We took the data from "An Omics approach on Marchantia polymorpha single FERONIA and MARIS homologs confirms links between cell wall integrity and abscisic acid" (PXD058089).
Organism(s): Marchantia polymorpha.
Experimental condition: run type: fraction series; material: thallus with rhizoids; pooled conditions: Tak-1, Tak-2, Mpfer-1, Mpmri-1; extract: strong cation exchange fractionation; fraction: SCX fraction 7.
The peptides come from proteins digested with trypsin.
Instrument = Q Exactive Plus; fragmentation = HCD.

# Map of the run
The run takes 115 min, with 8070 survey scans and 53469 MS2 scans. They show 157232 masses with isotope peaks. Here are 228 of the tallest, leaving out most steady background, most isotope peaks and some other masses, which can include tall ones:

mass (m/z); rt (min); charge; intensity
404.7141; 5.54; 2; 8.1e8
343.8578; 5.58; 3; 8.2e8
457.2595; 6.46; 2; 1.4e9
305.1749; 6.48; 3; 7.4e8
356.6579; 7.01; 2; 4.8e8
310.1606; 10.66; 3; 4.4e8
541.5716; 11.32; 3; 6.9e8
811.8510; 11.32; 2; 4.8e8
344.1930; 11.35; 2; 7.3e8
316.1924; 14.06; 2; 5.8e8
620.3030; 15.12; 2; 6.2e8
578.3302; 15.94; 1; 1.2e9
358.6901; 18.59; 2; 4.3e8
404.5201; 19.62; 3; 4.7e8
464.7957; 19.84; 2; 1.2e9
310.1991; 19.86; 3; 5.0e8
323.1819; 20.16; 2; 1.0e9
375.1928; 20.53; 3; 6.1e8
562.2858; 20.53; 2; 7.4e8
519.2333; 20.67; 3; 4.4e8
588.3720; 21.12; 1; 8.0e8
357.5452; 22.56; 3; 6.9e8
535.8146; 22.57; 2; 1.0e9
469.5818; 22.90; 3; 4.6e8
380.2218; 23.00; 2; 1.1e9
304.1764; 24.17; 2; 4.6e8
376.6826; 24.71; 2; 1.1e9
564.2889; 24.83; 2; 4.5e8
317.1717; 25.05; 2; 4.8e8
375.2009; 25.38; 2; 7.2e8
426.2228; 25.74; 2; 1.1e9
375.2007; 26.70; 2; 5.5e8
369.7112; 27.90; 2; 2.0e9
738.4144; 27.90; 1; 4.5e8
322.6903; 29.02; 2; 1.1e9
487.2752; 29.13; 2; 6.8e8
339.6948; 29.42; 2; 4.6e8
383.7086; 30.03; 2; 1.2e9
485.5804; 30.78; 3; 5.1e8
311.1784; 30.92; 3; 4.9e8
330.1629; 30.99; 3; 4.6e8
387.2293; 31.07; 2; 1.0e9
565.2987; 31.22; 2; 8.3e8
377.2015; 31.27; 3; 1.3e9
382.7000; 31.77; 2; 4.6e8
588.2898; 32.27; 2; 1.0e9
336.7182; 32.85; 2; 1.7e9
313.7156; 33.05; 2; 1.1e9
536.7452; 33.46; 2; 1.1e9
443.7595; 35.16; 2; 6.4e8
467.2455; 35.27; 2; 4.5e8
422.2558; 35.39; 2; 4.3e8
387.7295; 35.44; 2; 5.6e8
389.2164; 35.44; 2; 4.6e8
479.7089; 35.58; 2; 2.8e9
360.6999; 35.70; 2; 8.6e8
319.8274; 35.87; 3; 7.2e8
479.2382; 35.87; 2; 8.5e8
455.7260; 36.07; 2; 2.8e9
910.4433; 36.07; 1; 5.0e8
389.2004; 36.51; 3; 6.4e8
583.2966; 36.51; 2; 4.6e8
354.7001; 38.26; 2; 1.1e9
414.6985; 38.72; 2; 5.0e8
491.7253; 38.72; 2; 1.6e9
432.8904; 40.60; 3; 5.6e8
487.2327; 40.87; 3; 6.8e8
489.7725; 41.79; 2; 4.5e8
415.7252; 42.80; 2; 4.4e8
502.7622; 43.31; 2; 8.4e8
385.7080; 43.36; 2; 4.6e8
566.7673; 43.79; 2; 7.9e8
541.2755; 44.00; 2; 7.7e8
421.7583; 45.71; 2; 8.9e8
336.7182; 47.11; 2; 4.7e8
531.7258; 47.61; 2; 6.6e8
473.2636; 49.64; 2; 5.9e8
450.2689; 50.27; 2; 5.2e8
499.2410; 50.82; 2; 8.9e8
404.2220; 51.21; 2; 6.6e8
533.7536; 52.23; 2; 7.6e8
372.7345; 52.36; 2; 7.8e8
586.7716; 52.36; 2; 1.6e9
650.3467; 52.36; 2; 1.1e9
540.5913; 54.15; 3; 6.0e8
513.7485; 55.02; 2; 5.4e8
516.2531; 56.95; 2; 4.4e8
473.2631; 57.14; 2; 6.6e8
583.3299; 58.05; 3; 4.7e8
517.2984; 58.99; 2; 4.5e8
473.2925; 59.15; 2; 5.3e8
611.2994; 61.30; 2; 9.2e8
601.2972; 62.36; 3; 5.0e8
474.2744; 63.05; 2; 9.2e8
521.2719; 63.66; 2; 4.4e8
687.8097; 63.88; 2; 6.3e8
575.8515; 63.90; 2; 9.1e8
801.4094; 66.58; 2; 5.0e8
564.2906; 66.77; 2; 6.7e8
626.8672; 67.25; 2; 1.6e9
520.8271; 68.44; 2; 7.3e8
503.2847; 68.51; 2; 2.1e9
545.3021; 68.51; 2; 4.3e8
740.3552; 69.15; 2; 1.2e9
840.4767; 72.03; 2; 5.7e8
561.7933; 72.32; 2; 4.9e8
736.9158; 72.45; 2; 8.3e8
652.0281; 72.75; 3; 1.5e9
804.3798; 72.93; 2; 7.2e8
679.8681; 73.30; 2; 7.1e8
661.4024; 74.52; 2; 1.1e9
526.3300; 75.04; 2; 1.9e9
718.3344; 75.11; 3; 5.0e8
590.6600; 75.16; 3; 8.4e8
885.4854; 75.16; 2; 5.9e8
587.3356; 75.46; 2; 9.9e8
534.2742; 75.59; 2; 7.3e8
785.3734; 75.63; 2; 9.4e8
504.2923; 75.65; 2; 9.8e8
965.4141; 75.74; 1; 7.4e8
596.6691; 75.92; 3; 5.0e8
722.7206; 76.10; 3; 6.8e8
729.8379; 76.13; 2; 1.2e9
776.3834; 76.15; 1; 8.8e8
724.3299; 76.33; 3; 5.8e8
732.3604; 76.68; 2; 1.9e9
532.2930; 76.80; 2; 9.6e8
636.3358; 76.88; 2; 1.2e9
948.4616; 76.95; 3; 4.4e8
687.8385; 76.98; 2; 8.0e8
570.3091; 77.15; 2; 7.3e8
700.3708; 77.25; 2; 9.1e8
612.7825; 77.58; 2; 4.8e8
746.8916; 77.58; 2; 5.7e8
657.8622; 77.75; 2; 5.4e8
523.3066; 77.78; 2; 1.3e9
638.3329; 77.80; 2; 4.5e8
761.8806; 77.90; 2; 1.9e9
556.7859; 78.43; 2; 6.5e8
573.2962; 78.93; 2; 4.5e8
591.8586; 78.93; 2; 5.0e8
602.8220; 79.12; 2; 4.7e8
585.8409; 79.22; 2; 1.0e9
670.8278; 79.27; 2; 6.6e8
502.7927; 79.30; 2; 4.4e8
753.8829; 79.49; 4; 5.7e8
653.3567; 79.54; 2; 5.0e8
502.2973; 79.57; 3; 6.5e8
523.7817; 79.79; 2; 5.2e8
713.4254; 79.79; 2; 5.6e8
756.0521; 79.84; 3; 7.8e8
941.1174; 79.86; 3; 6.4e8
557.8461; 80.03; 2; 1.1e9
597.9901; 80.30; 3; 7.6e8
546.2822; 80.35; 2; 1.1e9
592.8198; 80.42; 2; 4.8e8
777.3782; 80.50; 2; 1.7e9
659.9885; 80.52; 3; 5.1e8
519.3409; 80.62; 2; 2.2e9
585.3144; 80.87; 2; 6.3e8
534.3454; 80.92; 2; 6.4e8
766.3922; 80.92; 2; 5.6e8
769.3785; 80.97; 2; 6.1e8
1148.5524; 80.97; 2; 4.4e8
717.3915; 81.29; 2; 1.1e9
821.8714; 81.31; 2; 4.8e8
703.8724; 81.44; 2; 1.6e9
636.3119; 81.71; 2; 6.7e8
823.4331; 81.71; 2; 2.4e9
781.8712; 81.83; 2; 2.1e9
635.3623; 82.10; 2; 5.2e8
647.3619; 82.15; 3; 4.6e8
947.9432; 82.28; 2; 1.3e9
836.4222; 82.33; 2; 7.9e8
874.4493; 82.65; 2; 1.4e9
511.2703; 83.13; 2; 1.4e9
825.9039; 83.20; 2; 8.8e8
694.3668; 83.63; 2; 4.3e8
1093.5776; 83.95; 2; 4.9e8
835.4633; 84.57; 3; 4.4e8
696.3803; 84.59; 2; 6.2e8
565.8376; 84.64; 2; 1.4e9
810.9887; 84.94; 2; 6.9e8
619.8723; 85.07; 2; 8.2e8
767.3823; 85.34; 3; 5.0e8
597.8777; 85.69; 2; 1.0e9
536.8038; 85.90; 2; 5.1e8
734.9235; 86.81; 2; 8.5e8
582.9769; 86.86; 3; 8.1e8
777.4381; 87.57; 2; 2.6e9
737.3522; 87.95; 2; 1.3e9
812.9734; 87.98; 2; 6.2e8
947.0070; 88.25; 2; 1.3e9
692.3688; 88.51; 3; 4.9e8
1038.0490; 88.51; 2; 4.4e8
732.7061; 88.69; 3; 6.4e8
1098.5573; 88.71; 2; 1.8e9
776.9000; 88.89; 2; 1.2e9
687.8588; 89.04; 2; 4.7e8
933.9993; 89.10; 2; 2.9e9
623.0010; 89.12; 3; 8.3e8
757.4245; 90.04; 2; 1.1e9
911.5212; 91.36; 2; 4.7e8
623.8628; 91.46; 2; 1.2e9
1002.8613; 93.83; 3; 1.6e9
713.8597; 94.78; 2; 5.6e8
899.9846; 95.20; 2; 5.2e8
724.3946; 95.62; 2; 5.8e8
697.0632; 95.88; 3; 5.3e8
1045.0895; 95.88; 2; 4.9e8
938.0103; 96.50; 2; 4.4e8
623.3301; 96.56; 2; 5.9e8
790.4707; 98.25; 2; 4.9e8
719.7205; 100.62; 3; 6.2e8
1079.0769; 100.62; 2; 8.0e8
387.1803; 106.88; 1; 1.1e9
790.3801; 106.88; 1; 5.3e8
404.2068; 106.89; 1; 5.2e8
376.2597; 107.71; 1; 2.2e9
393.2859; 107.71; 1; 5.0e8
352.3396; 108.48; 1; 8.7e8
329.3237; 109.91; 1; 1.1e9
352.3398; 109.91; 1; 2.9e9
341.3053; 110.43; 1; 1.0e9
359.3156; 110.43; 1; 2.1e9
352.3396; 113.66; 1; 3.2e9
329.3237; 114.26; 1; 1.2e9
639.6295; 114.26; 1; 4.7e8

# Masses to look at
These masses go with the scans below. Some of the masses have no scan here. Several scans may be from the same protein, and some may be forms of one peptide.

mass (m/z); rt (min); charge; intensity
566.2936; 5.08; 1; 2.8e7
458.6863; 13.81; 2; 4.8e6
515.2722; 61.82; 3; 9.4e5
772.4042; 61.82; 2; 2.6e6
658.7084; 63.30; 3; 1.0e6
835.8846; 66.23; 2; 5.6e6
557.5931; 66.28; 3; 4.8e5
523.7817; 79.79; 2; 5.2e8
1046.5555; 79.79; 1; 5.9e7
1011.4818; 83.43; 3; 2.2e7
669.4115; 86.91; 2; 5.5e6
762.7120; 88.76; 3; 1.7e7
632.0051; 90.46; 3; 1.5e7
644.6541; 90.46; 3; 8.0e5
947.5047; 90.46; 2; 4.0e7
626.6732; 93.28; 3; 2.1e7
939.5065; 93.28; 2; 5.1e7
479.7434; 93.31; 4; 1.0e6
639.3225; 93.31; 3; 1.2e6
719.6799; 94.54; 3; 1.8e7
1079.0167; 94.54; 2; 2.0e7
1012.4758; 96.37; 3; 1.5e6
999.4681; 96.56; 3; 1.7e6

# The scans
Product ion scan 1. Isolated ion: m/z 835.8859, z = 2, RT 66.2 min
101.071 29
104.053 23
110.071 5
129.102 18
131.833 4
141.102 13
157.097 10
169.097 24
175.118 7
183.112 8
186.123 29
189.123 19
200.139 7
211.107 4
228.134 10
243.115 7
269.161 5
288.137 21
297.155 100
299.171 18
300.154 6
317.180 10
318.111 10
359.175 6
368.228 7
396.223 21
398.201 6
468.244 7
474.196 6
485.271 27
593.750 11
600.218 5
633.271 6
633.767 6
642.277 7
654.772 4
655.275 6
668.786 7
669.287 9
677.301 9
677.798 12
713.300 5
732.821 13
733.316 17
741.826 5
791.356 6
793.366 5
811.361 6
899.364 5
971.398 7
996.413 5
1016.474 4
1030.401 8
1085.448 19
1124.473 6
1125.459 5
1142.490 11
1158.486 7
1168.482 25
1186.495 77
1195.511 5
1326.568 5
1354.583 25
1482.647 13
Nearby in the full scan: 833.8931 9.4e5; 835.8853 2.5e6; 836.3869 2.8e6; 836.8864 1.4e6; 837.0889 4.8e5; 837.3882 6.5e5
Explained peaks: 189.123 (y2) | 317.180 (y3) | 485.271 (y5) | 157.097 (b2) | 288.137 (b3) | 359.175 (b4) | 474.196 (b5) | 971.398 (b9) | 1085.448 (b10) | 1186.495 (b11) | 593.750 (b11(2+)) | 642.277 (b12(2+)) | 1354.583 (b13) | 677.798 (b13(2+)) | 1482.647 (b14) | 741.826 (b14(2+)) | 791.356 (b15(2+)) | 299.171 (y3-18) | 300.154 (y3-17) | 468.244 (y5-17) | 793.366 (b8-18) | 1168.482 (b11-18) | 633.271 (b12-18(2+)) | 633.767 (b12-17(2+)) | 668.786 (b13-18(2+)) | 669.287 (b13-17(2+)) | 732.821 (b14-18(2+)) | 733.316 (b14-17(2+)) | 129.102 (a2) | 141.102 (internal PA-28) | 169.097 (internal PA) | 200.139 (internal QV-28) | 228.134 (internal QV) | 297.155 (internal PAQ) | 318.111 (internal MAD) | 396.223 (internal PAQV) | 398.201 (internal TPAQ) | 101.071 (imm. Q) | 104.053 (imm. M) | 110.071 (imm. H)
Sequence: GVMADLSHC(cam)NTPAQVA (confident)

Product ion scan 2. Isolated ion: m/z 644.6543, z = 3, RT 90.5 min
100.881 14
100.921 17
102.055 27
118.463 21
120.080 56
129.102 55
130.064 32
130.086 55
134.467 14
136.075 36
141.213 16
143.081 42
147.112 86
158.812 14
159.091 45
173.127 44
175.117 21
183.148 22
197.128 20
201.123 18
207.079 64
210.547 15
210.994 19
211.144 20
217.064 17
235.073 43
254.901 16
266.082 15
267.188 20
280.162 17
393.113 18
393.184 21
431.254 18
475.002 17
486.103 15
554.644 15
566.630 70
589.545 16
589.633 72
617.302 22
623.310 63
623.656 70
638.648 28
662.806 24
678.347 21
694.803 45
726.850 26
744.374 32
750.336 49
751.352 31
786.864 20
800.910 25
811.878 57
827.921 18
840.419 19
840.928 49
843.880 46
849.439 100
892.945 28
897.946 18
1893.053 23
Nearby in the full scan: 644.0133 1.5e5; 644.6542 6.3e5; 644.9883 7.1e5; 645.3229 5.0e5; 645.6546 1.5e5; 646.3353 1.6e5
Explained peaks: 147.112 (y1) | 431.254 (y4) | 744.374 (y13(2+)) | 800.910 (y14(2+)) | 849.439 (y15(2+)) | 566.630 (y15(3+)) | 892.945 (y16(2+)) | 235.073 (b2) | 129.102 (y1-18) | 130.086 (y1-17) | 840.419 (y15-18(2+)) | 840.928 (y15-17(2+)) | 217.064 (b2-18) | 207.079 (a2) | 638.648 (p-18(3+)) | 136.075 (imm. Y)
Sequence: M(ox)SPLVSTLNLYDIANVK + a calcium ion in place of two protons (+37.947 Da) (site open) (possible)

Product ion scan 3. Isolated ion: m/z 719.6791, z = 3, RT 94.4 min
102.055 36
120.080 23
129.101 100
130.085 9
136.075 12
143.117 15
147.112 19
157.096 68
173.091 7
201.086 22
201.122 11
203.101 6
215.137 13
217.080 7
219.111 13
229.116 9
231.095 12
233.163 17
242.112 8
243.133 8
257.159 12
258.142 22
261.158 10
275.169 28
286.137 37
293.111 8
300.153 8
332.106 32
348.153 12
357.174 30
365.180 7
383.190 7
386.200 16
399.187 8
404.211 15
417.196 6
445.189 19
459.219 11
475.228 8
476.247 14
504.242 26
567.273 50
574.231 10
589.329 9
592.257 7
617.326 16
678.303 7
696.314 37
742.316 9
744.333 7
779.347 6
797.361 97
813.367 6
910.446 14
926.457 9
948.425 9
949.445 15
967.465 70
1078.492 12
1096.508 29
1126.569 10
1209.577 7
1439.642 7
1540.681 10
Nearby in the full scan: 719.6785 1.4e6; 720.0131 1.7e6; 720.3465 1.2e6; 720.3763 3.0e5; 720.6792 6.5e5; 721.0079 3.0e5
Explained peaks: 147.112 (y1) | 275.169 (y2) | 404.211 (y3) | 567.273 (y4) | 696.314 (y5) | 797.361 (y6) | 399.187 (y6(2+)) | 910.446 (y7) | 967.465 (y8) | 1096.508 (y9) | 1439.642 (y12) | 1540.681 (y13) | 157.096 (b2) | 286.137 (b3) | 357.174 (b4) | 504.242 (b5) | 617.326 (b6) | 948.425 (b9) | 130.085 (y1-17) | 257.159 (y2-18) | 386.200 (y3-18) | 678.303 (y5-18) | 779.347 (y6-18) | 475.228 (y8-18(2+)) | 1078.492 (y9-18) | 129.101 (a2) | 258.142 (a3) | 476.247 (a5) | 589.329 (a6) | 173.091 (internal EA-28) | 201.086 (internal EA) | 201.122 (internal VE-28) | 203.101 (internal TE-28) | 215.137 (internal IT) | 217.080 (internal TD) | 219.111 (internal AF) | 229.116 (internal VE) | 231.095 (internal TE) | 233.163 (internal FI-28) | 243.133 (internal LE) | 261.158 (internal FI) | 293.111 (internal EY) | 300.153 (internal VEA) | 332.106 (internal TDD) | 348.153 (internal EAF) | 445.189 (internal ITDD) | 102.055 (imm. E) | 120.080 (imm. F) | 136.075 (imm. Y)
Sequence: GVEAFITDDLEGLTEYEQK (confident)

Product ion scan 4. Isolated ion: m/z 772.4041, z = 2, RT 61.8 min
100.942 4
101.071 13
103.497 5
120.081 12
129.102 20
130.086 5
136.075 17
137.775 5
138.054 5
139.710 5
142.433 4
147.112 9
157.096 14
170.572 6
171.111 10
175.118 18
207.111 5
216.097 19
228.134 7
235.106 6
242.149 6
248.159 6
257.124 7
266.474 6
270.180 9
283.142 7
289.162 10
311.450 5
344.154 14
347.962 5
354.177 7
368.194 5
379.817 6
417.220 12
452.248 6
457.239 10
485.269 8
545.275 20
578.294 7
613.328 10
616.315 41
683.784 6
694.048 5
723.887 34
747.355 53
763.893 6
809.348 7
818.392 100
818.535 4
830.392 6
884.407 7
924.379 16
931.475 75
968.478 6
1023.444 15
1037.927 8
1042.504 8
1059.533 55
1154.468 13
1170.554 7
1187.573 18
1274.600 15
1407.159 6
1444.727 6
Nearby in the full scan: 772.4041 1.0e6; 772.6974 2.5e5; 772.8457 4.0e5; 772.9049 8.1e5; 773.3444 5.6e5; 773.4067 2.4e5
Explained peaks: 175.118 (y1) | 289.162 (y2) | 417.220 (y3) | 545.275 (y4) | 616.315 (y5) | 747.355 (y6) | 818.392 (y7) | 931.475 (y8) | 1059.533 (y9) | 1444.727 (y13) | 157.096 (b2) | 270.180 (b3) | 485.269 (b5) | 613.328 (b6) | 1042.504 (y9-17) | 1170.554 (y10-17) | 129.102 (a2) | 763.893 (p-17(2+)) | 171.111 (internal GL) | 216.097 (internal SQ) | 242.149 (internal QL) | 257.124 (internal QQ) | 344.154 (internal SQQ) | 457.239 (internal LSQQ) | 101.071 (imm. Q)
Sequence: VGLSQQLAMAQQNR (confident)

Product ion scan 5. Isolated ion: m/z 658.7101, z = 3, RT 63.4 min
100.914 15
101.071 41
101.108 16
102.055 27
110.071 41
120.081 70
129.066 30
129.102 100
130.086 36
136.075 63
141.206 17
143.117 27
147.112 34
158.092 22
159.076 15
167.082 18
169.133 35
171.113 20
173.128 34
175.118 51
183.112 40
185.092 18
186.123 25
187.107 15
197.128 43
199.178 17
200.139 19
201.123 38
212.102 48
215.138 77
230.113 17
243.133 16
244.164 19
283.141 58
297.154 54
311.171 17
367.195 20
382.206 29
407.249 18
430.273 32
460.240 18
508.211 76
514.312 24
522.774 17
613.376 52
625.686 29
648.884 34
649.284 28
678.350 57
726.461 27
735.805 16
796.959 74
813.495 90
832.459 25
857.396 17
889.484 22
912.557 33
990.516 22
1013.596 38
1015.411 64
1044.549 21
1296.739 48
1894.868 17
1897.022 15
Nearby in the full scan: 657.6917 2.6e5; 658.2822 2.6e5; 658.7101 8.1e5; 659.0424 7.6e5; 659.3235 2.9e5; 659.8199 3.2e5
Explained peaks: 147.112 (y1) | 244.164 (y2) | 514.312 (y4) | 613.376 (y5) | 726.461 (y6) | 813.495 (y7) | 407.249 (y7(2+)) | 912.557 (y8) | 1013.596 (y9) | 1296.739 (y12) | 648.884 (y12(2+)) | 796.959 (y15(2+)) | 889.484 (y17(2+)) | 625.686 (y18(3+)) | 197.128 (b2) | 311.171 (b3) | 382.206 (b4) | 678.350 (b7) | 129.102 (y1-18) | 130.086 (y1-17) | 1044.549 (b11-18) | 169.133 (a2) | 283.141 (internal PNA) | 297.154 (internal PAQ) | 101.071 (imm. Q) | 101.108 (imm. K)
Sequence: VPNAPAQPSVTVSIVNRPK (confident)

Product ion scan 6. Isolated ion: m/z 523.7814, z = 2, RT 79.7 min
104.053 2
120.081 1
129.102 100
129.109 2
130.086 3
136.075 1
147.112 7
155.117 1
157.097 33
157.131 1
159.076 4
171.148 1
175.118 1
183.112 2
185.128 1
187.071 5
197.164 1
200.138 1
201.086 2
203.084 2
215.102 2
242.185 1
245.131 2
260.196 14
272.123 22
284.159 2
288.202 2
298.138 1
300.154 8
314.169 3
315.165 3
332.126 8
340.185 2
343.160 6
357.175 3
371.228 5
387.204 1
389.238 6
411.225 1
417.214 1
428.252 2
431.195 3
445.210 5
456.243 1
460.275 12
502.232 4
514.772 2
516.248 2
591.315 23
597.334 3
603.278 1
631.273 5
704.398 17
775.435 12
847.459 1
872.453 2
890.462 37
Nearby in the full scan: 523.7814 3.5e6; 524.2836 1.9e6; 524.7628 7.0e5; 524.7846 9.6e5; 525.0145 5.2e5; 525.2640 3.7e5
Explained peaks: 147.112 (y1) | 260.196 (y2) | 389.238 (y3) | 460.275 (y4) | 591.315 (y5) | 704.398 (y6) | 775.435 (y7) | 890.462 (y8) | 157.097 (b2) | 272.123 (b3) | 343.160 (b4) | 456.243 (b5) | 130.086 (y1-17) | 242.185 (y2-18) | 371.228 (y3-18) | 872.453 (y8-18) | 129.102 (a2) | 315.165 (a4) | 428.252 (a5) | 514.772 (p-18(2+)) | 157.131 (internal AL-28) | 159.076 (internal DA-28) | 185.128 (internal AL) | 187.071 (internal DA) | 201.086 (internal AE) | 203.084 (internal MA) | 215.102 (internal VD) | 245.131 (internal LM) | 300.154 (internal DAL) | 314.169 (internal AEL) | 332.126 (internal MAE) | 387.204 (internal ALMA) | 431.195 (internal DALM) | 445.210 (internal LMAE) | 104.053 (imm. M)
Sequence: GVDALMAELK (confident)

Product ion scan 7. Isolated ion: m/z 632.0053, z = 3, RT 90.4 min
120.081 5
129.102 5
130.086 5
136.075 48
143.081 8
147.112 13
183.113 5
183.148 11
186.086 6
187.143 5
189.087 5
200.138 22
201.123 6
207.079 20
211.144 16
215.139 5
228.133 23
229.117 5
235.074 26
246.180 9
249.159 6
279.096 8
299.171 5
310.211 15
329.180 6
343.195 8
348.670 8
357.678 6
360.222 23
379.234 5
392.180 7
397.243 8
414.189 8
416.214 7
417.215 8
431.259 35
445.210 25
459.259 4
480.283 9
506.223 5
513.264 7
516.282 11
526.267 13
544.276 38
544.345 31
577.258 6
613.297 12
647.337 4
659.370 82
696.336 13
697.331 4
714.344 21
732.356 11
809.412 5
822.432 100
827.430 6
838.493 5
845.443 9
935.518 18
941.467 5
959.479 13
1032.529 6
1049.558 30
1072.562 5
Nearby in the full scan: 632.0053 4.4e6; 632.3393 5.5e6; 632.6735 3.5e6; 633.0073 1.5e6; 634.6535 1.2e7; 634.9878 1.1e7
Explained peaks: 147.112 (y1) | 246.180 (y2) | 360.222 (y3) | 431.259 (y4) | 544.345 (y5) | 659.370 (y6) | 822.432 (y7) | 935.518 (y8) | 1049.558 (y9) | 235.074 (b2) | 445.210 (b4) | 544.276 (b5) | 732.356 (b7) | 845.443 (b8) | 959.479 (b9) | 1072.562 (b10) | 129.102 (y1-18) | 130.086 (y1-17) | 343.195 (y3-17) | 459.259 (y8-18(2+)) | 1032.529 (y9-17) | 516.282 (y9-18(2+)) | 480.283 (b5-64) | 526.267 (b5-18) | 613.297 (b6-18) | 714.344 (b7-18) | 827.430 (b8-18) | 941.467 (b9-18) | 207.079 (a2) | 417.215 (a4) | 183.148 (internal PL-28) | 186.086 (internal AN) | 187.143 (internal TL-28) | 189.087 (internal ST) | 200.138 (internal LN-28) | 201.123 (internal DI-28) | 211.144 (internal PL) | 215.139 (internal TL) | 228.133 (internal LN) | 229.117 (internal DI) | 279.096 (internal YD) | 299.171 (internal IAN) | 310.211 (internal PLV) | 329.180 (internal TLN) | 392.180 (internal LYD) | 397.243 (internal SPLV) | 416.214 (internal STLN) | 506.223 (internal NLYD) | 136.075 (imm. Y)
Sequence: M(ox)SPLVSTLNLYDIANVK (confident)

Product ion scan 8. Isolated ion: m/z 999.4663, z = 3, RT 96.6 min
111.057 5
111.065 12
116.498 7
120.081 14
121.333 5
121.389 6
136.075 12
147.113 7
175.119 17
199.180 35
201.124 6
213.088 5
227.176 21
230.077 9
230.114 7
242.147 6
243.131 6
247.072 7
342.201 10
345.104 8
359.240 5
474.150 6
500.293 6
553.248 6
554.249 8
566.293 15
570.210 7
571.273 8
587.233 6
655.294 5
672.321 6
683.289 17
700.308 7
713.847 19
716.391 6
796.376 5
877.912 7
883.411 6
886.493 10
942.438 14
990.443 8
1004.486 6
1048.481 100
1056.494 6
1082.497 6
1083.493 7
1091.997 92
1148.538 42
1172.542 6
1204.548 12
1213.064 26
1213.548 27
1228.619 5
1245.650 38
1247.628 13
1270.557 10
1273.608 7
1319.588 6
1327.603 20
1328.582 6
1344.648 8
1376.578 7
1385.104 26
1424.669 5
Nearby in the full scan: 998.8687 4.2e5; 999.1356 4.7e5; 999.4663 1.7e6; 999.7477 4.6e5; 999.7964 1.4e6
Explained peaks: 175.119 (y1) | 566.293 (y4) | 1056.494 (y8) | 1327.603 (y10) | 713.847 (y11(2+)) | 877.912 (y14(2+)) | 942.438 (y15(2+)) | 1048.481 (y17(2+)) | 1091.997 (y18(2+)) | 1148.538 (y19(2+)) | 1213.064 (y20(2+)) | 1270.557 (y21(2+)) | 1385.104 (y23(2+)) | 227.176 (b2) | 342.201 (b3) | 571.273 (b5) | 700.308 (b6) | 1083.493 (y18-17(2+)) | 1204.548 (y20-17(2+)) | 1376.578 (y23-17(2+)) | 554.249 (b5-17) | 683.289 (b6-17) | 796.376 (b7-17) | 883.411 (b8-17) | 199.180 (a2) | 672.321 (a6) | 201.124 (internal LS) | 213.088 (internal PD) | 230.077 (internal DN) | 243.131 (internal EL) | 345.104 (internal DND) | 120.081 (imm. F) | 136.075 (imm. Y)
Sequence: LLDNDELSPDEVNDVRDFVEDYVER with an M+1 precursor (confident)

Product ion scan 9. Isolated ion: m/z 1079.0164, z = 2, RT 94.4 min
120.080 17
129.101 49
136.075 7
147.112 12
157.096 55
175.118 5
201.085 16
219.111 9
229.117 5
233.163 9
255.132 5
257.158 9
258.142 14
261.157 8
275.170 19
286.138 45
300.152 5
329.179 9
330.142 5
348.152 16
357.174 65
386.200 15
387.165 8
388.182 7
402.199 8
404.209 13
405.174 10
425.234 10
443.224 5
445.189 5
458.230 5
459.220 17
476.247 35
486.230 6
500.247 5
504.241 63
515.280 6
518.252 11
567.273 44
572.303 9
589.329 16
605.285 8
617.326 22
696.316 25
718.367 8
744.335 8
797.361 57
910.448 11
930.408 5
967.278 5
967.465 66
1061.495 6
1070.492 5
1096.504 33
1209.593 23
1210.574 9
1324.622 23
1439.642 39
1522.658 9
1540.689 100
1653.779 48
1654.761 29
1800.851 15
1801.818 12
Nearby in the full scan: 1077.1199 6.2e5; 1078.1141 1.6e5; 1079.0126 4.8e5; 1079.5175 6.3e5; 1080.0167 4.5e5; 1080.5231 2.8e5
Same neutral mass as scan 3, in a different charge state and at about the same time. Recurring here: scan 3's y4, y5, y6, y7, y8, y9, y12 and y13.
Explained peaks: 147.112 (y1) | 275.170 (y2) | 404.209 (y3) | 567.273 (y4) | 696.316 (y5) | 797.361 (y6) | 910.448 (y7) | 967.465 (y8) | 1096.504 (y9) | 1209.593 (y10) | 1324.622 (y11) | 1439.642 (y12) | 1540.689 (y13) | 1653.779 (y14) | 1800.851 (y15) | 157.096 (b2) | 286.138 (b3) | 357.174 (b4) | 504.241 (b5) | 617.326 (b6) | 718.367 (b7) | 1061.495 (b10) | 257.158 (y2-18) | 386.200 (y3-18) | 486.230 (b5-18) | 930.408 (b9-18) | 129.101 (a2) | 258.142 (a3) | 329.179 (a4) | 476.247 (a5) | 589.329 (a6) | 1070.492 (p-17(2+)) | 201.085 (internal EA) | 219.111 (internal AF) | 229.117 (internal VE) | 233.163 (internal FI-28) | 261.157 (internal FI) | 300.152 (internal VEA) | 330.142 (internal EAF-18) | 348.152 (internal EAF) | 445.189 (internal ITDD) | 120.080 (imm. F) | 136.075 (imm. Y)
Sequence: GVEAFITDDLEGLTEYEQK (confident)

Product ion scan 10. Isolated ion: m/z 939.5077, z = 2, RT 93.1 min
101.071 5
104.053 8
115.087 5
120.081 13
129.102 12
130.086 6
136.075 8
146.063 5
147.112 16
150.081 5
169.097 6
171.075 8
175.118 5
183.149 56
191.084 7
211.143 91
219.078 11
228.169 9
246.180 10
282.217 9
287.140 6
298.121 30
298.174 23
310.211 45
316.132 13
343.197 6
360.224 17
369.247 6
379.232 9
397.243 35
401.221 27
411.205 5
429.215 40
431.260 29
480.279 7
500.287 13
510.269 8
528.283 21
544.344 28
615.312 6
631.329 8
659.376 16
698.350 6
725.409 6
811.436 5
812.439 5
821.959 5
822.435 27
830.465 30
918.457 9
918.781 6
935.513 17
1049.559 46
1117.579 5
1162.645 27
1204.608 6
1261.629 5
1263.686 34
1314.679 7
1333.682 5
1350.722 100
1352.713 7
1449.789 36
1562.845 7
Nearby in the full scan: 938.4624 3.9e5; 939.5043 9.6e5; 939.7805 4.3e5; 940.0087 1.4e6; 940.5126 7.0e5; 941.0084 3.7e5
Against scan 7, the neutral mass is about 15.99 Da lighter. Recurring here: that scan's y2, y3, y4, y5, y6, y7, y8 and y9. Shifted by that mass: that scan's b2 to 219.078, b4 to 429.215, b5 to 528.283.
Explained peaks: 147.112 (y1) | 246.180 (y2) | 360.224 (y3) | 431.260 (y4) | 544.344 (y5) | 659.376 (y6) | 822.435 (y7) | 935.513 (y8) | 1049.559 (y9) | 1162.645 (y10) | 1263.686 (y11) | 1350.722 (y12) | 1449.789 (y13) | 830.465 (y15(2+)) | 219.078 (b2) | 316.132 (b3) | 429.215 (b4) | 528.283 (b5) | 615.312 (b6) | 129.102 (y1-18) | 130.086 (y1-17) | 228.169 (y2-18) | 343.197 (y3-17) | 1333.682 (y12-17) | 821.959 (y15-17(2+)) | 298.121 (b3-18) | 411.205 (b4-18) | 510.269 (b5-18) | 698.350 (b7-18) | 811.436 (b8-18) | 191.084 (a2) | 401.221 (a4) | 500.287 (a5) | 183.149 (internal PL-28) | 211.143 (internal PL) | 298.174 (internal SPL) | 310.211 (internal PLV) | 397.243 (internal SPLV) | 104.053 (imm. M) | 136.075 (imm. Y)
Sequence: MSPLVSTLNLYDIANVK (confident)

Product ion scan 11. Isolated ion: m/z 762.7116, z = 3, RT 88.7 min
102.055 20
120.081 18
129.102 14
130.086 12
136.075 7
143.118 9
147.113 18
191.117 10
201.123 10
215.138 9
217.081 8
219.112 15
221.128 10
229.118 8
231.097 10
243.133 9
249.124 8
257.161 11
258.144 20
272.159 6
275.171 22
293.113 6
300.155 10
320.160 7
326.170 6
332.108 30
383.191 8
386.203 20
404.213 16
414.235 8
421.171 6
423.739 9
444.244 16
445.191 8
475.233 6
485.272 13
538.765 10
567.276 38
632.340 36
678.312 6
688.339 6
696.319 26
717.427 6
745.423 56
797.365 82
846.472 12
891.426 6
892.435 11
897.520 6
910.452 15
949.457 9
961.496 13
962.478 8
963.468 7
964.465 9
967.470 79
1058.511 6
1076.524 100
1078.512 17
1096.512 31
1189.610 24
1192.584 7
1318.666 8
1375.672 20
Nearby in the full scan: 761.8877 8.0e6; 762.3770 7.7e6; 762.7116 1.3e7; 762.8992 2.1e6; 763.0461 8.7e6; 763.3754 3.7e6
Explained peaks: 147.113 (y1) | 275.171 (y2) | 404.213 (y3) | 567.276 (y4) | 696.319 (y5) | 797.365 (y6) | 910.452 (y7) | 967.470 (y8) | 1096.512 (y9) | 414.235 (b4) | 485.272 (b5) | 632.340 (b6) | 745.423 (b7) | 846.472 (b8) | 423.739 (b8(2+)) | 961.496 (b9) | 1076.524 (b10) | 538.765 (b10(2+)) | 1189.610 (b11) | 1375.672 (b13) | 688.339 (b13(2+)) | 129.102 (y1-18) | 130.086 (y1-17) | 257.161 (y2-18) | 258.144 (y2-17) | 386.203 (y3-18) | 678.312 (y5-18) | 892.435 (y7-18) | 949.457 (y8-18) | 475.233 (y8-18(2+)) | 1078.512 (y9-18) | 1058.511 (b10-18) | 717.427 (a7) | 191.117 (internal AF-28) | 201.123 (internal VE-28) | 215.138 (internal IT) | 217.081 (internal TD) | 219.112 (internal AF) | 229.118 (internal VE) | 231.097 (internal TE) | 243.133 (internal LE) | 272.159 (internal GLT) | 293.113 (internal EY) | 300.155 (internal VEA) | 332.108 (internal TDD) | 421.171 (internal YEQ) | 445.191 (internal ITDD) | 102.055 (imm. E) | 120.081 (imm. F) | 136.075 (imm. Y)
Sequence: KGVEAFITDDLEGLTEYEQK with an M+1 precursor (confident)

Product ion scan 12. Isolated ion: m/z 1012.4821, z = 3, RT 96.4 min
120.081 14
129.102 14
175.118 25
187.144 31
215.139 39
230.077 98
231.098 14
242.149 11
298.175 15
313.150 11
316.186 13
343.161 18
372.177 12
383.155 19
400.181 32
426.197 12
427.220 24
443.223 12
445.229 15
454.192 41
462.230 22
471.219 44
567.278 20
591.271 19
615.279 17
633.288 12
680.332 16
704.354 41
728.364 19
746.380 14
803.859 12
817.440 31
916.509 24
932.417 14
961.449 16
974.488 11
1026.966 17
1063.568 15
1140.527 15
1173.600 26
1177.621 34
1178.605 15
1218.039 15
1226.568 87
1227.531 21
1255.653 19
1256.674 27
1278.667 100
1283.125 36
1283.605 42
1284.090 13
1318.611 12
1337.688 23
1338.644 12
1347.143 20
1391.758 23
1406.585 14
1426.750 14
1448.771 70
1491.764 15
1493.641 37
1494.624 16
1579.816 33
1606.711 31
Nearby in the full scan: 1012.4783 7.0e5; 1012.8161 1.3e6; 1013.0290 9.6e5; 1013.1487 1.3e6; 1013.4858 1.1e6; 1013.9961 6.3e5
Explained peaks: 680.332 (y5) | 932.417 (y7) | 1406.585 (y12) | 1493.641 (y13) | 1606.711 (y14) | 803.859 (y14(2+)) | 961.449 (y17(2+)) | 1026.966 (y18(2+)) | 1140.527 (y20(2+)) | 1226.568 (y22(2+)) | 1283.125 (y23(2+)) | 1318.611 (y24(2+)) | 1347.143 (y25(2+)) | 230.077 (b2) | 343.161 (b3) | 400.181 (b4) | 471.219 (b5) | 129.102 (y1-18) | 1218.039 (y22-17(2+)) | 1338.644 (y25-17(2+)) | 383.155 (b4-17) | 454.192 (b5-17) | 567.278 (b6-17) | 443.223 (a5) | 242.149 (internal LGA) | 298.175 (internal TTI-18) | 316.186 (internal TTI)
Sequence: DNLGAIGDNLMTTILSSNAAMHDQQYNK (probable)

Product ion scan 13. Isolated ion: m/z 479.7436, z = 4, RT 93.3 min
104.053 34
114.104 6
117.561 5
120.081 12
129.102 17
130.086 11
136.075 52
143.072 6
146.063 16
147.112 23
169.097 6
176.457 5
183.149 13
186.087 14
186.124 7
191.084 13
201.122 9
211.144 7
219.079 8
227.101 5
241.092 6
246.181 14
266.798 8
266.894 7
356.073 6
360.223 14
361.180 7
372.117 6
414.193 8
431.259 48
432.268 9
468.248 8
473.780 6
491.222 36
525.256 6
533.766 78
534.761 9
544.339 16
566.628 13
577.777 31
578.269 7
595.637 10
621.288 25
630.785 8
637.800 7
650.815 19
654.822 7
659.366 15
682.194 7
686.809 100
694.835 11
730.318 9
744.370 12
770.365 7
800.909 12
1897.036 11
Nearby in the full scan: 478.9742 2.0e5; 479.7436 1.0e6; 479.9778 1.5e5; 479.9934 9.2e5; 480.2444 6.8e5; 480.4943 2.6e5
Relative to scan 10, the neutral mass is about 37.94 Da heavier. The peaks in common include scan 10's b2, y1, y2, y3, y4 and y5.
Explained peaks: 147.112 (y1) | 246.181 (y2) | 360.223 (y3) | 431.259 (y4) | 544.339 (y5) | 694.835 (y12(2+)) | 744.370 (y13(2+)) | 800.909 (y14(2+)) | 219.079 (b2) | 129.102 (y1-18) | 130.086 (y1-17) | 191.084 (a2) | 104.053 (imm. M) | 136.075 (imm. Y)
Sequence: MSPLVSTLNLYDIANVK with a calcium ion in place of two protons (+37.947 Da); the site is not settled (probable)

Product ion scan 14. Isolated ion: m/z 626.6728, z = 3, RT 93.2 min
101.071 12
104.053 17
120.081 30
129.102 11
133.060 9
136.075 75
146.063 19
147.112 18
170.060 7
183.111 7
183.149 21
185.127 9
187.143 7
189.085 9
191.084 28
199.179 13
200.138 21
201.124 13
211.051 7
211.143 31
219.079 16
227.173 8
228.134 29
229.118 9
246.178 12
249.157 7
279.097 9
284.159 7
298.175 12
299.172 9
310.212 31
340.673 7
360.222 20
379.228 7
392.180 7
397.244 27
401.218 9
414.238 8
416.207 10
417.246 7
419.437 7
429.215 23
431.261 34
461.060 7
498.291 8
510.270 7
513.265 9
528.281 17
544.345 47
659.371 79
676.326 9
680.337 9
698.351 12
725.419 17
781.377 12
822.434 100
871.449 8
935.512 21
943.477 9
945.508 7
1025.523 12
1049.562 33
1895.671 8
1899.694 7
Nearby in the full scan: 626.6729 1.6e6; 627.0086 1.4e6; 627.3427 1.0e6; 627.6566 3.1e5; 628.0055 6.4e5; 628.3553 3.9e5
Same neutral mass as scan 10, in a different charge state and at about the same time. Recurring here: that scan's y2, y3, y4, y5, y6, y7, y8 and y9.
Explained peaks: 147.112 (y1) | 246.178 (y2) | 360.222 (y3) | 431.261 (y4) | 544.345 (y5) | 659.371 (y6) | 822.434 (y7) | 935.512 (y8) | 1049.562 (y9) | 219.079 (b2) | 429.215 (b4) | 528.281 (b5) | 943.477 (b9) | 129.102 (y1-18) | 414.238 (y4-17) | 510.270 (b5-18) | 698.351 (b7-18) | 191.084 (a2) | 401.218 (a4) | 183.149 (internal PL-28) | 185.127 (internal IA) | 189.085 (internal ST) | 200.138 (internal LN-28) | 201.124 (internal DI-28) | 211.143 (internal PL) | 228.134 (internal LN) | 229.118 (internal DI) | 279.097 (internal YD) | 298.175 (internal SPL) | 299.172 (internal IAN) | 310.212 (internal PLV) | 392.180 (internal LYD) | 397.244 (internal SPLV) | 498.291 (internal PLVST) | 104.053 (imm. M) | 136.075 (imm. Y)
Sequence: MSPLVSTLNLYDIANVK (confident)

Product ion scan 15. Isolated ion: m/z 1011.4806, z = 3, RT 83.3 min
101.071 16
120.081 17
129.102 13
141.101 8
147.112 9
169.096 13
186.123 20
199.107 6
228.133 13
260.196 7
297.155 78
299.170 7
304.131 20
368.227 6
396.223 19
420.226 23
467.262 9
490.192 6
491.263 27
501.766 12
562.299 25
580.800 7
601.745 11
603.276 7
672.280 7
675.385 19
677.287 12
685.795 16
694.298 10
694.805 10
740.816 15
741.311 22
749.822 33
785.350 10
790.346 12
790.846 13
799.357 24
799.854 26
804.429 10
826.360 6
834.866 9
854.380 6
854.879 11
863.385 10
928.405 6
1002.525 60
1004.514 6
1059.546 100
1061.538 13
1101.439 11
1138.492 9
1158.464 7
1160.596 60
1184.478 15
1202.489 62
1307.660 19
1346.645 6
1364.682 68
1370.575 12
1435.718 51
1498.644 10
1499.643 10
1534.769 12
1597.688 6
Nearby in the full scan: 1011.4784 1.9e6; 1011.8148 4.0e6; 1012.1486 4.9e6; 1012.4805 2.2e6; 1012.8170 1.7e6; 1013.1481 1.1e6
Explained peaks: 147.112 (y1) | 260.196 (y2) | 420.226 (y3) | 491.263 (y4) | 562.299 (y5) | 675.385 (y6) | 804.429 (y7) | 1002.525 (y9) | 501.766 (y9(2+)) | 1059.546 (y10) | 1160.596 (y11) | 580.800 (y11(2+)) | 1307.660 (y12) | 1364.682 (y13) | 1435.718 (y14) | 304.131 (b3) | 490.192 (b5) | 603.276 (b6) | 1101.439 (b10) | 1202.489 (b11) | 601.745 (b11(2+)) | 1370.575 (b13) | 685.795 (b13(2+)) | 1498.644 (b14) | 749.822 (b14(2+)) | 799.357 (b15(2+)) | 834.866 (b16(2+)) | 863.385 (b17(2+)) | 1138.492 (b11-64) | 1184.478 (b11-18) | 740.816 (b14-18(2+)) | 741.311 (b14-17(2+)) | 790.346 (b15-18(2+)) | 790.846 (b15-17(2+)) | 826.360 (b16-17(2+)) | 854.380 (b17-18(2+)) | 854.879 (b17-17(2+)) | 928.405 (b18-17(2+)) | 129.102 (a2) | 141.101 (internal PA-28) | 169.096 (internal PA) | 199.107 (internal TP) | 228.133 (internal QV) | 297.155 (internal PAQ) | 299.170 (internal AQV) | 396.223 (internal PAQV) | 467.262 (internal PAQVA) | 101.071 (imm. Q) | 120.081 (imm. F) | 799.854 (b15(2+) iso1) | 1499.643 (b14 iso1)
Sequence: GVM(ox)ADLSHC(cam)NTPAQVAGFTGPTELAAC(cam)LK (confident)

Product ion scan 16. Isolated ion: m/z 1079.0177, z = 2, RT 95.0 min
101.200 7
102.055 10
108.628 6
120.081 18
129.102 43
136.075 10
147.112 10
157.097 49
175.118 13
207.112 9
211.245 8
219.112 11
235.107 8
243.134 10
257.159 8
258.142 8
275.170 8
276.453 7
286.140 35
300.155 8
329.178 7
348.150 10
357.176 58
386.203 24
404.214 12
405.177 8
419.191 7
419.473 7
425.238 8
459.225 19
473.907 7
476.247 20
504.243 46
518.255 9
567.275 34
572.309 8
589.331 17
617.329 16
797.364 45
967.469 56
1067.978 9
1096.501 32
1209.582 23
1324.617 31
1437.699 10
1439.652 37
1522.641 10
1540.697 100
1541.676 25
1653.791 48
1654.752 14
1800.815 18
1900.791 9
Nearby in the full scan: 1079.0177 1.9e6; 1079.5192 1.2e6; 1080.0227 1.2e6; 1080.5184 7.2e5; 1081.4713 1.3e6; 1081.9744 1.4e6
Same precursor as scan 9. Shared peaks include that scan's y6, y8, y9, y10, y11, y12, y13 and y14.
Explained peaks: 147.112 (y1) | 275.170 (y2) | 404.214 (y3) | 567.275 (y4) | 797.364 (y6) | 967.469 (y8) | 1096.501 (y9) | 1209.582 (y10) | 1324.617 (y11) | 1439.652 (y12) | 1540.697 (y13) | 1653.791 (y14) | 157.097 (b2) | 286.140 (b3) | 357.176 (b4) | 504.243 (b5) | 617.329 (b6) | 257.159 (y2-18) | 386.203 (y3-18) | 129.102 (a2) | 258.142 (a3) | 329.178 (a4) | 476.247 (a5) | 589.331 (a6) | 219.112 (internal AF) | 243.134 (internal LE) | 300.155 (internal VEA) | 102.055 (imm. E) | 120.081 (imm. F) | 136.075 (imm. Y)
Sequence: GVEAFITDDLEGLTEYEQK (confident)

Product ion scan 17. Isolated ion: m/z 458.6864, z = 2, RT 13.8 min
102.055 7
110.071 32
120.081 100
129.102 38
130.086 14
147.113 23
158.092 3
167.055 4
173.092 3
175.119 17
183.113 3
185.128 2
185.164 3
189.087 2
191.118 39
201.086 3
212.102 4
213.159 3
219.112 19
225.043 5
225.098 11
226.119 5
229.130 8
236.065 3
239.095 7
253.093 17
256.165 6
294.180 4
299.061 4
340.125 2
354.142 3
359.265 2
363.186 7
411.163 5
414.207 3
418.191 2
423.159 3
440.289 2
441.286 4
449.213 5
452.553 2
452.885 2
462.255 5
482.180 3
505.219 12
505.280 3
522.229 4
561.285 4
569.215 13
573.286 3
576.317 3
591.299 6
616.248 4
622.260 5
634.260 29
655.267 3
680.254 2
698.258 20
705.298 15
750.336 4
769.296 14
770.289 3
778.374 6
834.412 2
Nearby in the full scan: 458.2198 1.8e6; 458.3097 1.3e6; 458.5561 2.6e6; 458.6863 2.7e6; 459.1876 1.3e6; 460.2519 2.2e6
Explained peaks: 175.119 (y1) | 482.180 (y3) | 569.215 (y4) | 698.258 (y5) | 769.296 (y6) | 219.112 (b2) | 158.092 (y1-17) | 505.219 (y4-64) | 634.260 (y5-64) | 680.254 (y5-18) | 705.298 (y6-64) | 191.118 (a2) | 102.055 (imm. E) | 120.081 (imm. F)
Sequence: FAESC(cam)M(ox)R (confident)

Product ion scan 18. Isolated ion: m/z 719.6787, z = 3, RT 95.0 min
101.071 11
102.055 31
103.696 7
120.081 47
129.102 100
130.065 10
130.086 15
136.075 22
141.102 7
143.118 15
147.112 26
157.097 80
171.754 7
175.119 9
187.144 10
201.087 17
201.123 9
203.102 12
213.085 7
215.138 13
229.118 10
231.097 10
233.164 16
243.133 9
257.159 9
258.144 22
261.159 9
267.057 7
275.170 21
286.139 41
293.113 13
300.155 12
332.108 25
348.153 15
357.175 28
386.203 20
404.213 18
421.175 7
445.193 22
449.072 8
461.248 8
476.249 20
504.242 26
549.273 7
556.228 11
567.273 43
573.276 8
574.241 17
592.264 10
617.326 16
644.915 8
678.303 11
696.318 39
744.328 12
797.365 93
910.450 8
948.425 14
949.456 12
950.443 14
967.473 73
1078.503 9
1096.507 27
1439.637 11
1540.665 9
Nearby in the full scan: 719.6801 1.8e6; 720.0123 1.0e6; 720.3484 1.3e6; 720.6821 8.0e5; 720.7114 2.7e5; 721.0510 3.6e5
Same precursor as scan 3. Shared peaks include that scan's y3, y4, y5, y6, y7, y8, y9 and y12.
Explained peaks: 147.112 (y1) | 275.170 (y2) | 404.213 (y3) | 567.273 (y4) | 696.318 (y5) | 797.365 (y6) | 910.450 (y7) | 967.473 (y8) | 1096.507 (y9) | 1439.637 (y12) | 157.097 (b2) | 286.139 (b3) | 357.175 (b4) | 504.242 (b5) | 617.326 (b6) | 948.425 (b9) | 130.086 (y1-17) | 257.159 (y2-18) | 386.203 (y3-18) | 678.303 (y5-18) | 949.456 (y8-18) | 950.443 (y8-17) | 1078.503 (y9-18) | 129.102 (a2) | 258.144 (a3) | 476.249 (a5) | 187.144 (internal IT-28) | 201.087 (internal EA) | 201.123 (internal VE-28) | 203.102 (internal TE-28) | 213.085 (internal TE-18) | 215.138 (internal IT) | 229.118 (internal VE) | 231.097 (internal TE) | 233.164 (internal FI-28) | 243.133 (internal LE) | 261.159 (internal FI) | 293.113 (internal EY) | 300.155 (internal VEA) | 332.108 (internal TDD) | 348.153 (internal EAF) | 445.193 (internal ITDD) | 101.071 (imm. Q) | 102.055 (imm. E) | 120.081 (imm. F) | 136.075 (imm. Y)
Sequence: GVEAFITDDLEGLTEYEQK (confident)

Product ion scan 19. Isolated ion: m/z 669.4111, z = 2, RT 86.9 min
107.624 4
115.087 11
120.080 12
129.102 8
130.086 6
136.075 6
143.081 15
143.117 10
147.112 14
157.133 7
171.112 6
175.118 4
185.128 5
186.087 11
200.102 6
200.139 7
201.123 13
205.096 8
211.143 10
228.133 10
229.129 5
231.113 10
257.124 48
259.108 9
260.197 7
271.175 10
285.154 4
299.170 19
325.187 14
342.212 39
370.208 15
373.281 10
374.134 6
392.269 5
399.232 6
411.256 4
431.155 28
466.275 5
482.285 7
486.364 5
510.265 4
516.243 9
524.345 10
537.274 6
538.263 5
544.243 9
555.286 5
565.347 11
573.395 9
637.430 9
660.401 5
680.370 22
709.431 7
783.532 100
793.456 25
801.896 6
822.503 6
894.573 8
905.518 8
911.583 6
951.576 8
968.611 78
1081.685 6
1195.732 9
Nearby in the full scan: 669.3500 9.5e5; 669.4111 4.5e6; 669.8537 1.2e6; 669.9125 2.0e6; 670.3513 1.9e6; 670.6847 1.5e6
Explained peaks: 147.112 (y1) | 260.197 (y2) | 373.281 (y3) | 486.364 (y4) | 573.395 (y5) | 783.532 (y7) | 392.269 (y7(2+)) | 911.583 (y8) | 968.611 (y9) | 1081.685 (y10) | 1195.732 (y12) | 143.081 (b2) | 200.102 (b3) | 257.124 (b4) | 370.208 (b5) | 555.286 (b7) | 129.102 (y1-18) | 130.086 (y1-17) | 951.576 (y9-17) | 537.274 (b7-18) | 538.263 (b7-17) | 115.087 (a2) | 229.129 (a4) | 342.212 (a5) | 660.401 (p-18(2+)) | 143.117 (internal GI-28) | 171.112 (internal GI) | 186.087 (internal GQ) | 201.123 (internal LS) | 211.143 (internal PL) | 228.133 (internal GGI) | 285.154 (internal GGIG) | 299.170 (internal IGQ) | 411.256 (internal PLSL) | 524.345 (internal PLSLL) | 637.430 (internal PLSLLI)
Sequence: AAGGIGQPLSLLIK (confident)

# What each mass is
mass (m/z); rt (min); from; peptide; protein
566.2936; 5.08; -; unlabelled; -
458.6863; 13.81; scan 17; FAESC(cam)M(ox)R; malate dehydrogenase (A0A176VFG8)
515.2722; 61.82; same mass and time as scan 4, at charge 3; VGLSQQLAMAQQNR; NOT2/NOT3/NOT5 C-terminal domain-containing protein (A0A176WQA9)
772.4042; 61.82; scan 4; VGLSQQLAMAQQNR; NOT2/NOT3/NOT5 C-terminal domain-containing protein (A0A176WQA9)
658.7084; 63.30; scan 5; VPNAPAQPSVTVSIVNRPK; NOT2/NOT3/NOT5 C-terminal domain-containing protein (A0A176WQA9)
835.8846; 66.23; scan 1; GVMADLSHC(cam)NTPAQVA; malate dehydrogenase (A0A176VFG8)
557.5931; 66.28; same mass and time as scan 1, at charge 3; GVMADLSHC(cam)NTPAQVA; malate dehydrogenase (A0A176VFG8)
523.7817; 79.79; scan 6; GVDALMAELK; malate dehydrogenase (A0A176VFG8)
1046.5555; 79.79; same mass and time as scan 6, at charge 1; GVDALMAELK; malate dehydrogenase (A0A176VFG8)
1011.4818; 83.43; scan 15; GVM(ox)ADLSHC(cam)NTPAQVAGFTGPTELAAC(cam)LK; malate dehydrogenase (A0A176VFG8)
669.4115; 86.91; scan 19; AAGGIGQPLSLLIK; malate dehydrogenase (A0A176VFG8)
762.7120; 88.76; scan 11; KGVEAFITDDLEGLTEYEQK with an M+1 precursor; malate dehydrogenase (A0A176VFG8)
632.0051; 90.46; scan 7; M(ox)SPLVSTLNLYDIANVK; malate dehydrogenase (A0A176VFG8)
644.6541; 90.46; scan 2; M(ox)SPLVSTLNLYDIANVK with a calcium ion in place of two protons (+37.947 Da); the site is not settled (only a guess); malate dehydrogenase (A0A176VFG8), if the peptide is right
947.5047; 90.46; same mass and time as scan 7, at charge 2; M(ox)SPLVSTLNLYDIANVK; malate dehydrogenase (A0A176VFG8)
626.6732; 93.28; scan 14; MSPLVSTLNLYDIANVK; malate dehydrogenase (A0A176VFG8)
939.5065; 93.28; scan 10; MSPLVSTLNLYDIANVK; malate dehydrogenase (A0A176VFG8)
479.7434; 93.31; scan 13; MSPLVSTLNLYDIANVK, carrying a calcium ion in place of two protons (+37.947 Da) at an undetermined site; malate dehydrogenase (A0A176VFG8)
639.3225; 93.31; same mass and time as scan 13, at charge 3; MSPLVSTLNLYDIANVK with a calcium ion in place of two protons (+37.947 Da); the site is not settled; malate dehydrogenase (A0A176VFG8)
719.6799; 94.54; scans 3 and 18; GVEAFITDDLEGLTEYEQK; malate dehydrogenase (A0A176VFG8)
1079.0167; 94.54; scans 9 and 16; GVEAFITDDLEGLTEYEQK; malate dehydrogenase (A0A176VFG8)
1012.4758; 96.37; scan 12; DNLGAIGDNLMTTILSSNAAMHDQQYNK; NOT2/NOT3/NOT5 C-terminal domain-containing protein (A0A176WQA9)
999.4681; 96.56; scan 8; LLDNDELSPDEVNDVRDFVEDYVER with an M+1 precursor; NOT2/NOT3/NOT5 C-terminal domain-containing protein (A0A176WQA9)

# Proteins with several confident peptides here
- Scans 1, 3, 6, 7, 9, 10, 11, 13, 14, 15, 16, 17, 18 and 19: 8 peptides of malate dehydrogenase (AXG93_3756s1060, A0A176VFG8). These scans cover residues 146-205, 372-378 and 411-440 of its 457 residues. Scan 2 may belong here too.
- Scans 4, 5, 8 and 12: 4 peptides of NOT2/NOT3/NOT5 C-terminal domain-containing protein (AXG93_1299s1050, A0A176WQA9). These scans cover residues 227-251, 386-404, 485-498 and 772-799 of its 945 residues.